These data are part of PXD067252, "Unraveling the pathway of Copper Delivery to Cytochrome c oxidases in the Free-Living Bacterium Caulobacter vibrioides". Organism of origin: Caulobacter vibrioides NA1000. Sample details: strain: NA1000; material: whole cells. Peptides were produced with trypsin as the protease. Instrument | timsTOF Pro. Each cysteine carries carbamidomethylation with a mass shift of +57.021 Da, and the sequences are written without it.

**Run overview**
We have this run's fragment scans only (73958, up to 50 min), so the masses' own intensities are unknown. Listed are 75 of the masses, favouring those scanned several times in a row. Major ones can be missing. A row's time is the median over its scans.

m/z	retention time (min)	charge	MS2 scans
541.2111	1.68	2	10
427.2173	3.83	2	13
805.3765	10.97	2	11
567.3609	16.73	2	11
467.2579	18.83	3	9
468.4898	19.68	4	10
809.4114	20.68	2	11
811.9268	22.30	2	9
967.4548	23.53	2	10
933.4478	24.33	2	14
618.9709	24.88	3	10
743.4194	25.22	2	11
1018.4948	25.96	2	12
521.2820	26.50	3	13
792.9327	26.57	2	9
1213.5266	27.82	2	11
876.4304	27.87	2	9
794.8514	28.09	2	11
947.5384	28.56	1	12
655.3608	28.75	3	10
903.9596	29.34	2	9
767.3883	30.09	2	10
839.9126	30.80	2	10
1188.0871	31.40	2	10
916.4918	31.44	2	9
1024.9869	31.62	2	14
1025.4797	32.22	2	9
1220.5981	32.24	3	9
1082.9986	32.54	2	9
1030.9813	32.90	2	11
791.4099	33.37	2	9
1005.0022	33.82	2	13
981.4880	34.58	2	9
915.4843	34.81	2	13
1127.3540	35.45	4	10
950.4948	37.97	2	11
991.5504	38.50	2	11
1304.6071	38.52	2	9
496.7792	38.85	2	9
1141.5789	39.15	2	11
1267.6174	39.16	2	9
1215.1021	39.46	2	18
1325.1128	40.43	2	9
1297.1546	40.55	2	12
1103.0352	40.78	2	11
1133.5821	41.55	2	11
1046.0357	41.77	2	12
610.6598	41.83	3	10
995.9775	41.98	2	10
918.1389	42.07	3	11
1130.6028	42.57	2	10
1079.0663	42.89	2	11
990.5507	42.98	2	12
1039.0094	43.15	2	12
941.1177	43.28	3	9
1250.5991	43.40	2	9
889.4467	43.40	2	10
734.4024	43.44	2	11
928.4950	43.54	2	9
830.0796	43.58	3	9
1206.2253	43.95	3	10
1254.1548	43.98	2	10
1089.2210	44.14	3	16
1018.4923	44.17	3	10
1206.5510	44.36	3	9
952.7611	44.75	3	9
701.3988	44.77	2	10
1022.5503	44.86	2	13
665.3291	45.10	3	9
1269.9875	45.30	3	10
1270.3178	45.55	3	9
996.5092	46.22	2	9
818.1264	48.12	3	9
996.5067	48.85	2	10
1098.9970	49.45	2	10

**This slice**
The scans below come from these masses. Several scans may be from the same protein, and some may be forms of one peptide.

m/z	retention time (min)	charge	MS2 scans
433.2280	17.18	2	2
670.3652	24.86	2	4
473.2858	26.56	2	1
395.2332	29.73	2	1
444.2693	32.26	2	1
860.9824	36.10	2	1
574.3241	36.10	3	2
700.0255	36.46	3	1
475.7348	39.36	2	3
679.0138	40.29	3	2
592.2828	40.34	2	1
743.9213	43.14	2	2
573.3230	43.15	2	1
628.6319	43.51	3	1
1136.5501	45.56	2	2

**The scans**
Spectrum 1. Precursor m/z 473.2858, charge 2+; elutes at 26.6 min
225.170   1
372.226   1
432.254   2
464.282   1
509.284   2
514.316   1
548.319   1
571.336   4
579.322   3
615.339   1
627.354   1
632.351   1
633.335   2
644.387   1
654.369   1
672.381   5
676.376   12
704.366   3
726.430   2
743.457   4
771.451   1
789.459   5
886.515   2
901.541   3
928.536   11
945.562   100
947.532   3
Proposed peptide: RLPFGTVR, 99%
From: PiuB-family transmembrane transporter (CCNA_03022, A0A0H3CDQ3)
Assignments: 432.254 (y4), 579.322 (y5), 676.376 (y6), 789.459 (y7), 514.316 (b4), 571.336 (b5), 672.381 (b6), 771.451 (b7), 654.369 (b6-H2O), 644.387 (a6), 743.457 (a7), 464.282 (p-H2O²⁺), 945.562 (p)

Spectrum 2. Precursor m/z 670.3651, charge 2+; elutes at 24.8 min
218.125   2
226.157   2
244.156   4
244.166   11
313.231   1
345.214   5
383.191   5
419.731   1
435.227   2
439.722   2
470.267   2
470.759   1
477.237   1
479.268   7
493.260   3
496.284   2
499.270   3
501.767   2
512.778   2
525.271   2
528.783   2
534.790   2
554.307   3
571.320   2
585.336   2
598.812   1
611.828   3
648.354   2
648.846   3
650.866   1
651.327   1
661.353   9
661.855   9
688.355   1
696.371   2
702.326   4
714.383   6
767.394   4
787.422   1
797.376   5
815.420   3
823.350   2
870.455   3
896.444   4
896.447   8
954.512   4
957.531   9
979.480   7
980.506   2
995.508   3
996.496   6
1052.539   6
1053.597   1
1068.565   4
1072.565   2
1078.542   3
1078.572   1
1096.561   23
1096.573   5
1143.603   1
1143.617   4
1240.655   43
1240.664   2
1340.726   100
Proposed peptide: VPADLRDEVTPK, 99%
From: ATP-dependent protease ATPase subunit HslU (hslU, B8GW06)
Assignments: 244.166 (y2), 345.214 (y3), 688.355 (y6), 957.531 (y8), 479.268 (y8²⁺), 1072.565 (y9), 1143.603 (y10), 1240.655 (y11), 383.191 (b4), 496.284 (b5), 767.394 (b7), 896.447 (b8), 995.508 (b9), 1096.561 (b10), 226.157 (y2-H2O), 470.267 (y8-H2O²⁺), 470.759 (y8-NH3²⁺), 611.828 (y11-H2O²⁺), 439.722 (b8-H2O²⁺), 1078.542 (b10-H2O), 1068.565 (a10), 661.353 (p-H2O²⁺), 661.855 (p-NH3²⁺)

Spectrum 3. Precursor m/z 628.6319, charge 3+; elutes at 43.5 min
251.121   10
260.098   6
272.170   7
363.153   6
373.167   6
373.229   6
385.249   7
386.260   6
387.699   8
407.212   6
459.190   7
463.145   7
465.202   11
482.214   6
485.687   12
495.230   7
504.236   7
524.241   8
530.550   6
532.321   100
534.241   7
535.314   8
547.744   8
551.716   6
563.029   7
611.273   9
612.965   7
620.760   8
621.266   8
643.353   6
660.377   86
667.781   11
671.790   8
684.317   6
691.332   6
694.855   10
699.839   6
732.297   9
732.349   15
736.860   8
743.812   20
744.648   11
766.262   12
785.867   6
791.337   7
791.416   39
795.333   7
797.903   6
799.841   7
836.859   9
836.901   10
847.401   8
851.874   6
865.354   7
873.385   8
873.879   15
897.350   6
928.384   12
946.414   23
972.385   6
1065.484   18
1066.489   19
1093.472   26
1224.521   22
Proposed peptide: TYGHPADFGFMQFIPR, 90%
From: alpha-L-fucosidase (CCNA_00837, A0A0H3C6F1)
Assignments: 272.170 (y2), 385.249 (y3), 532.321 (y4), 660.377 (y5), 791.416 (y6), 459.190 (b4), 946.414 (b9), 1093.472 (b10), 1224.521 (b11), 643.353 (y5-NH3), 387.699 (y6-NH3²⁺), 928.384 (b9-H2O), 667.781 (b12-H2O²⁺)

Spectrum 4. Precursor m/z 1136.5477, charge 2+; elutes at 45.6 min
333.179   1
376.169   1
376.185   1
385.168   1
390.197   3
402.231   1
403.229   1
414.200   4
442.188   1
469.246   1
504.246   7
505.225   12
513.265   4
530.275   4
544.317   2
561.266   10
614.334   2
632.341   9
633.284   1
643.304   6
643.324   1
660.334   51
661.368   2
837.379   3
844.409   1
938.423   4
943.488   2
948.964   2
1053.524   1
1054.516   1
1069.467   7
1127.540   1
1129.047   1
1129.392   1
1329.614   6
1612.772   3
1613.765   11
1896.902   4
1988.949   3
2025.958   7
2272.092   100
Proposed peptide: unassigned
Seems to contain ions of: FVEQGVPSVFLMTGFQNGGEK [z=2] - 333.179 (y3), 376.185 (b3), 390.197 (y4), 504.246 (b4), 561.266 (b5), 660.334 (b6), 943.488 (b9)

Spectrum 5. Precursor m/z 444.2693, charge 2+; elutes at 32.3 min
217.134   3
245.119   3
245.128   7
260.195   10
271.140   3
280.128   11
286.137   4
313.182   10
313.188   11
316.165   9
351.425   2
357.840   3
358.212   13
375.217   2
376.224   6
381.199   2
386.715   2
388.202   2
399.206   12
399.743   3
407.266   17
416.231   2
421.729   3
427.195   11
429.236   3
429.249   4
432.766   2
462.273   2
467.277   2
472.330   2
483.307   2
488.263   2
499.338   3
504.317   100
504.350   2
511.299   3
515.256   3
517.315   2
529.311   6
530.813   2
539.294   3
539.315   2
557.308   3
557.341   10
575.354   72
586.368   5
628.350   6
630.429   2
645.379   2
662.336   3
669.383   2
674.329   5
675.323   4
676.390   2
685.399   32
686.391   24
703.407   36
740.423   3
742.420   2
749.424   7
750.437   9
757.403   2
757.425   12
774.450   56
Proposed peptide: LAQAPFLK, 99%
From: ATP-dependent protease ATPase subunit HslU (hslU, B8GW06)
Assignments: 260.195 (y2), 407.266 (y3), 504.317 (y4), 575.354 (y5), 703.407 (y6), 774.450 (y7), 313.188 (b3), 628.350 (b6), 686.391 (y6-NH3), 757.425 (y7-NH3), 217.134 (internal-PF-CO), 245.128 (internal-PF), 271.140 (internal-AQA), 316.165 (internal-APF), 358.212 (internal-PFL), 429.249 (internal-APFL)

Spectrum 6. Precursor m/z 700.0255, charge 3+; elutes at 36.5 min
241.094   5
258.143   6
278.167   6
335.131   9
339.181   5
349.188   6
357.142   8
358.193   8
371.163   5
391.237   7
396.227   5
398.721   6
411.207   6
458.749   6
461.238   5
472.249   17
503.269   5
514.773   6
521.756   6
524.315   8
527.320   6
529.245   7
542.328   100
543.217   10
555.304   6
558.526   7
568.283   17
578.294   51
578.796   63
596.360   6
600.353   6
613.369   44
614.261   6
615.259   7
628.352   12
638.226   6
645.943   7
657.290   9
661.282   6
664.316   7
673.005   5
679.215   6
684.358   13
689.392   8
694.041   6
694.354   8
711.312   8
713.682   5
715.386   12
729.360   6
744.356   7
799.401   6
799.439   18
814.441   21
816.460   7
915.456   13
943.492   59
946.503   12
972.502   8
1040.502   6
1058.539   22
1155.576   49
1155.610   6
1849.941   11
Proposed peptide: MKGPLTSVEPSGDWAPGLQK, 90%
From: GntR family transcriptional regulator (CCNA_00928, A0A0H3C4Y8)
Assignments: 542.328 (y5), 613.369 (y6), 799.439 (y7), 1058.539 (y10), 1155.576 (y11), 578.294 (y11²⁺), 628.352 (b6), 715.386 (b7), 358.193 (b7²⁺), 814.441 (b8), 943.492 (b9), 472.249 (b9²⁺), 258.143 (y2-NH3), 1040.502 (y10-H2O), 349.188 (b7-H2O²⁺), 398.721 (b8-H2O²⁺), 600.353 (a6), 694.354 (p-NH3³⁺), 357.142 (internal-PSGD), 396.227 (internal-PGLQ), 543.217 (internal-PSGDW), 614.261 (internal-PSGDWA), 578.796 (y11²⁺+i)

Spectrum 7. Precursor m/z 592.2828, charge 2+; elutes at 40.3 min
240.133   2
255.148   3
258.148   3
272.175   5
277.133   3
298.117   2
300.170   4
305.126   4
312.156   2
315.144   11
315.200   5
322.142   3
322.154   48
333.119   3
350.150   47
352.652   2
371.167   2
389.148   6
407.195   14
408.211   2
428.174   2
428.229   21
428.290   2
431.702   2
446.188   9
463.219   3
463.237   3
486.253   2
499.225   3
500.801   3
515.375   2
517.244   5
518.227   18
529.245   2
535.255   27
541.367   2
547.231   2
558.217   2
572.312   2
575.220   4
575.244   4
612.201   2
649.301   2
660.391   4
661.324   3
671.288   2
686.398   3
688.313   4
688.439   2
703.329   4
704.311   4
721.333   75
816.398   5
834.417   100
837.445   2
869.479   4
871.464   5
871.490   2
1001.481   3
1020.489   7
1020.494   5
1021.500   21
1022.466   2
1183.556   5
Proposed peptide: YWIWQMEK, 99%
From: GntR family transcriptional regulator (CCNA_00928, A0A0H3C4Y8)
Assignments: 407.195 (y3), 535.255 (y4), 721.333 (y5), 834.417 (y6), 1020.494 (y7), 350.150 (b2), 463.237 (b3), 258.148 (y2-H2O), 517.244 (y4-H2O), 518.227 (y4-NH3), 703.329 (y5-H2O), 704.311 (y5-NH3), 352.652 (y5-NH3²⁺), 816.398 (y6-H2O), 322.154 (a2), 1183.556 (p), 272.175 (internal-WI-CO), 300.170 (internal-WI), 315.144 (internal-WQ), 389.148 (internal-QME), 428.229 (internal-IWQ), 446.188 (internal-WQM), 486.253 (internal-WIW)

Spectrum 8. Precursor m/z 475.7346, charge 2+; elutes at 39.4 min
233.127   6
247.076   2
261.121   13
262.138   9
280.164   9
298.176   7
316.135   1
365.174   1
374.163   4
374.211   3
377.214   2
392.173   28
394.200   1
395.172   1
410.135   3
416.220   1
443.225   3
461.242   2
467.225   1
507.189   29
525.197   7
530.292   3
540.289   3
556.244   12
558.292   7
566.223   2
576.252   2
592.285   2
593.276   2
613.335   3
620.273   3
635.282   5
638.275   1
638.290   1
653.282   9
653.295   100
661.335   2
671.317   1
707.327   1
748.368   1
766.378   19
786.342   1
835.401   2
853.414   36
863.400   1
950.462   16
Proposed peptide: DKATCVEK, 50%
From: Serotransferrin (TF, Q29443, Bos taurus), a common contaminant, if the peptide is right
Assignments: 707.327 (y6), 416.220 (b4), 576.252 (b5), 786.342 (b7-H2O), 467.225 (p-NH3²⁺), 950.462 (p)

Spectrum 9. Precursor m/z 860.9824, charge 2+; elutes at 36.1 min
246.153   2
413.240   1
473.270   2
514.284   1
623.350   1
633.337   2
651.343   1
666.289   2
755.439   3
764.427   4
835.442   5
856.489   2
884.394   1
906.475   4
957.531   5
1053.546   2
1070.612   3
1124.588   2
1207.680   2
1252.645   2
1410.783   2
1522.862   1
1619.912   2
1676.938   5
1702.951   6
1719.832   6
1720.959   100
Proposed peptide: TPLTTHLTTPALIDAR, 99%
From: PiuB-family transmembrane transporter (CCNA_03022, A0A0H3CDQ3)
Assignments: 246.153 (y2), 755.439 (y7), 856.489 (y8), 957.531 (y9), 1070.612 (y10), 1207.680 (y11), 1522.862 (y14), 1619.912 (y15), 413.240 (b4), 514.284 (b5), 651.343 (b6), 764.427 (b7), 633.337 (b6-H2O), 623.350 (a6), 1720.959 (p)
Probable co-eluting peptide: GDFFGAAFAPAGHPSAAK [z=2] - 473.270 (y5), 666.289 (b7), 835.442 (y9), 884.394 (b9), 906.475 (y10), 1053.546 (y11), 1252.645 (y14)

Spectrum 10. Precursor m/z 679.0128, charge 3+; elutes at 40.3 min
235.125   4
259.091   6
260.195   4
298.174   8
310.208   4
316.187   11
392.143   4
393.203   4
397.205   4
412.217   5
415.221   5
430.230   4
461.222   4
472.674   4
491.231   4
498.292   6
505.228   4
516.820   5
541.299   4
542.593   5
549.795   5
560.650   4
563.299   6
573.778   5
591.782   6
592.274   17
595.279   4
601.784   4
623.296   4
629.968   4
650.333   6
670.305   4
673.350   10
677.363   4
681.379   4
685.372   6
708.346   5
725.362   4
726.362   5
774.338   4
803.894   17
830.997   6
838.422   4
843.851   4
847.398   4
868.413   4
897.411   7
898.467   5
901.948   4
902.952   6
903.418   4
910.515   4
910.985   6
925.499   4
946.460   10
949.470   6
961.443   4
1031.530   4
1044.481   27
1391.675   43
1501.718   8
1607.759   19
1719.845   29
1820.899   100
Proposed peptide: TLTLSQPLHFGDYGGMGLK, 90%
From: PiuB-family transmembrane transporter (CCNA_03022, A0A0H3CDQ3)
Assignments: 260.195 (y2), 725.362 (y7), 897.411 (y9), 1044.481 (y10), 1391.675 (y13), 803.894 (y15²⁺), 1719.845 (y16), 1820.899 (y17), 316.187 (b3), 1501.718 (y14-H2O), 901.948 (y17-H2O²⁺), 298.174 (b3-H2O), 498.292 (b5-H2O), 430.230 (internal-TLSQ)

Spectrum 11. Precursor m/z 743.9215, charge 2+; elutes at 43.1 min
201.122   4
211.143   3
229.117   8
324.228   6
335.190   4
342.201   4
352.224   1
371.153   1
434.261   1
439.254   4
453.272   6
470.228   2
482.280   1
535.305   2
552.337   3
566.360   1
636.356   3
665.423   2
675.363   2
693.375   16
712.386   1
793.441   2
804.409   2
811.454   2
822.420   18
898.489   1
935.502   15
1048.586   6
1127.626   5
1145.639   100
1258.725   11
Proposed peptide: DLLPLIEGTTVSTK, 99%
From: ATP-dependent protease ATPase subunit HslU (hslU, B8GW06)
Assignments: 335.190 (y3), 434.261 (y4), 535.305 (y5), 636.356 (y6), 693.375 (y7), 822.420 (y8), 935.502 (y9), 1048.586 (y10), 1145.639 (y11), 1258.725 (y12), 229.117 (b2), 342.201 (b3), 439.254 (b4), 552.337 (b5), 665.423 (b6), 675.363 (y7-H2O), 804.409 (y8-H2O), 1127.626 (y11-H2O), 201.122 (a2), 211.143 (internal-LP), 324.228 (internal-LLP), 453.272 (internal-PLIE)

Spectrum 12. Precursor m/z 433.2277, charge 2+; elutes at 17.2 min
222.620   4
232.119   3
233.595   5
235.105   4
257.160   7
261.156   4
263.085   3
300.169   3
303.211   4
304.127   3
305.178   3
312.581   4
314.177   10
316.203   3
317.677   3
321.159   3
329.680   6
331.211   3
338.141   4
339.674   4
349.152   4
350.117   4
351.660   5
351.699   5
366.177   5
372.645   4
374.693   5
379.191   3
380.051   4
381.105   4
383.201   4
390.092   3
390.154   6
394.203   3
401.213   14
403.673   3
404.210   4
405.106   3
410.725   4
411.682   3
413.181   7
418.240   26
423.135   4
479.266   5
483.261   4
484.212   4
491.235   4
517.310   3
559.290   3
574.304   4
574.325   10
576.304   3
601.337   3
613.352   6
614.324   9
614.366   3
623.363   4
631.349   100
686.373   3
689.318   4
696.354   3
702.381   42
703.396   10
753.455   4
Proposed peptide: YAGGVSGVR, 99%
From: GntR family transcriptional regulator (CCNA_00928, A0A0H3C4Y8)
Assignments: 331.211 (y3), 418.240 (y4), 517.310 (y5), 574.325 (y6), 631.349 (y7), 702.381 (y8), 351.699 (y8²⁺), 235.105 (b2), 349.152 (b4), 257.160 (y2-NH3), 314.177 (y3-NH3), 401.213 (y4-NH3), 613.352 (y7-H2O), 614.324 (y7-NH3)

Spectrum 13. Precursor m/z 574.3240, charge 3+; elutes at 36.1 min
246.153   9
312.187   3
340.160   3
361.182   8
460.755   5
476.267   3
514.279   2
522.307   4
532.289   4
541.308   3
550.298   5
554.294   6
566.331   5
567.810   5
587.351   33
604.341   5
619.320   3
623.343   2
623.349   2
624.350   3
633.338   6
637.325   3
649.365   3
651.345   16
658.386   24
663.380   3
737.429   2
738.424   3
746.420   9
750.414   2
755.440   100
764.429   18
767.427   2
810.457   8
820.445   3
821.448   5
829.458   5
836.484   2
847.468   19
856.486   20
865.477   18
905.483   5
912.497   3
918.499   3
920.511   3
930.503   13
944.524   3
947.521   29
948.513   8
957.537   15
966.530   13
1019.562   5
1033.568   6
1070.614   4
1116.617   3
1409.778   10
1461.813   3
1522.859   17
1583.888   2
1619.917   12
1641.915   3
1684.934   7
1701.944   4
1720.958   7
The same neutral mass as scan 9, at another charge and at about the same time. Shared peaks include scan 9's b7, y2, y7, y8, y9, y10, y14 and y15.
Proposed peptide: TPLTTHLTTPALIDAR, 99%
From: PiuB-family transmembrane transporter (CCNA_03022, A0A0H3CDQ3)
Assignments: 246.153 (y2), 361.182 (y3), 587.351 (y5), 658.386 (y6), 755.440 (y7), 856.486 (y8), 957.537 (y9), 1070.614 (y10), 604.341 (y11²⁺), 1409.778 (y13), 1522.859 (y14), 1619.917 (y15), 810.457 (y15²⁺), 312.187 (b3), 514.279 (b5), 651.345 (b6), 764.429 (b7), 865.477 (b8), 966.530 (b9), 532.289 (b10²⁺), 567.810 (b11²⁺), 624.350 (b12²⁺), 737.429 (y7-H2O), 633.338 (b6-H2O), 746.420 (b7-H2O), 847.468 (b8-H2O), 948.513 (b9-H2O), 1116.617 (b11-H2O), 623.349 (a6), 1720.958 (p), 340.160 (internal-TTH), 550.298 (internal-PLTTH), 663.380 (internal-PLTTHL)

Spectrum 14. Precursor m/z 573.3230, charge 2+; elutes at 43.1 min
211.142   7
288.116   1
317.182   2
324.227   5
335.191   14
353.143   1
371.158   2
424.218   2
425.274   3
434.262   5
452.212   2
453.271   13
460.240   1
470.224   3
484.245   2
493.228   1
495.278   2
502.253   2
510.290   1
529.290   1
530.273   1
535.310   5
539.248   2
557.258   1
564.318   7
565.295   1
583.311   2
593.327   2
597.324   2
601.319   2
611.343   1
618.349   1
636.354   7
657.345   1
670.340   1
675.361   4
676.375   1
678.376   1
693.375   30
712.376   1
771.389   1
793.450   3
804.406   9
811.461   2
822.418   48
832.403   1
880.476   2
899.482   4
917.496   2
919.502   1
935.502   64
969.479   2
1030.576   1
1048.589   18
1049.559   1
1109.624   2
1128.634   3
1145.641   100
Relative to scan 11, this peptide measures about 341.20 Da lighter. Shared peaks include scan 11's y3, y4, y5, y6, y7, y8, y9 and y10. Moved by the same mass: that scan's b5 to 211.142 (b2 here), b6 to 324.227 (b3 here).
Proposed peptide: PLIEGTTVSTK, 99%
From: ATP-dependent protease ATPase subunit HslU (hslU, B8GW06)
Assignments: 335.191 (y3), 434.262 (y4), 535.310 (y5), 636.354 (y6), 693.375 (y7), 822.418 (y8), 935.502 (y9), 1048.589 (y10), 211.142 (b2), 324.227 (b3), 453.271 (b4), 510.290 (b5), 611.343 (b6), 712.376 (b7), 811.461 (b8), 317.182 (y3-H2O), 618.349 (y6-H2O), 675.361 (y7-H2O), 804.406 (y8-H2O), 917.496 (y9-H2O), 1030.576 (y10-H2O), 593.327 (b6-H2O), 793.450 (b8-H2O), 880.476 (b9-H2O), 425.274 (a4), 564.318 (p-H2O²⁺), 1145.641 (p), 288.116 (internal-EGT)

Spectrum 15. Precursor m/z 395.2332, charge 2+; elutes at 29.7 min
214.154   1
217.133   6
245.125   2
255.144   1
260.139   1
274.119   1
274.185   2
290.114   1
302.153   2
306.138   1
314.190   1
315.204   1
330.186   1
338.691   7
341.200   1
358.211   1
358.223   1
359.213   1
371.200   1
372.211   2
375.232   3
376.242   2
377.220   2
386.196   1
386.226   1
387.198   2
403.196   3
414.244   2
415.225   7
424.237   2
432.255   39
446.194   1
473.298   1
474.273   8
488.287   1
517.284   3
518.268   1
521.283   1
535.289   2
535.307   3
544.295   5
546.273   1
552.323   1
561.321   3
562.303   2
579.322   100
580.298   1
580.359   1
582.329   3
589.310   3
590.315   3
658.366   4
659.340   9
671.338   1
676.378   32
Compared with scan 1, this peptide measures about 156.11 Da lighter. Shared peaks include scan 1's y4, y5 and y6. Moved by the same mass: that scan's b4 to 358.211 (b3 here).
Proposed peptide: LPFGTVR, 99%
From: PiuB-family transmembrane transporter (CCNA_03022, A0A0H3CDQ3)
Assignments: 274.185 (y2), 375.232 (y3), 432.255 (y4), 579.322 (y5), 676.378 (y6), 338.691 (y6²⁺), 358.211 (b3), 414.244 (y4-H2O), 415.225 (y4-NH3), 658.366 (y6-H2O), 386.226 (p-H2O²⁺), 217.133 (internal-PF-CO), 245.125 (internal-PF), 403.196 (internal-PFGT)

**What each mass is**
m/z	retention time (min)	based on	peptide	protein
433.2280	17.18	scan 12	YAGGVSGVR	GntR family transcriptional regulator (A0A0H3C4Y8)
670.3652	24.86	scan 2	VPADLRDEVTPK	hslU
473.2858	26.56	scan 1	RLPFGTVR	PiuB-family transmembrane transporter (A0A0H3CDQ3)
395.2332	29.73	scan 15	LPFGTVR	PiuB-family transmembrane transporter (A0A0H3CDQ3)
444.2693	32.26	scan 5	LAQAPFLK	hslU
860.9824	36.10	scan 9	TPLTTHLTTPALIDAR	PiuB-family transmembrane transporter (A0A0H3CDQ3)
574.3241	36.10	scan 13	TPLTTHLTTPALIDAR	PiuB-family transmembrane transporter (A0A0H3CDQ3)
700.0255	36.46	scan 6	MKGPLTSVEPSGDWAPGLQK	GntR family transcriptional regulator (A0A0H3C4Y8)
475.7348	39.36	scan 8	DKATCVEK (uncertain)	TF of Bos taurus, a contaminant, if the peptide is right
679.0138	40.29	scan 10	TLTLSQPLHFGDYGGMGLK	PiuB-family transmembrane transporter (A0A0H3CDQ3)
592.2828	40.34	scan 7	YWIWQMEK	GntR family transcriptional regulator (A0A0H3C4Y8)
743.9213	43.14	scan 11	DLLPLIEGTTVSTK	hslU
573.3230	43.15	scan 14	PLIEGTTVSTK	hslU
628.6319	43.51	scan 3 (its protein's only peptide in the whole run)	TYGHPADFGFMQFIPR	alpha-L-fucosidase (A0A0H3C6F1) (rests on one peptide)
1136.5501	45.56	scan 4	unknown	-

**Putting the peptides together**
- Scans 1, 9, 10, 13 and 15: 4 peptides of PiuB-family transmembrane transporter (CCNA_03022, A0A0H3CDQ3). These scans cover residues 201-208, 316-331 and 347-365 of its 394 residues.
- Scans 2, 5, 11 and 14: 4 peptides of ATP-dependent protease ATPase subunit HslU (hslU, B8GW06). These scans cover residues 40-51, 73-80 and 267-280 of its 430 residues.
- Scans 6, 7 and 12: 3 peptides of GntR family transcriptional regulator (CCNA_00928, A0A0H3C4Y8). These scans cover residues 1-20, 51-59 and 172-179 of its 224 residues.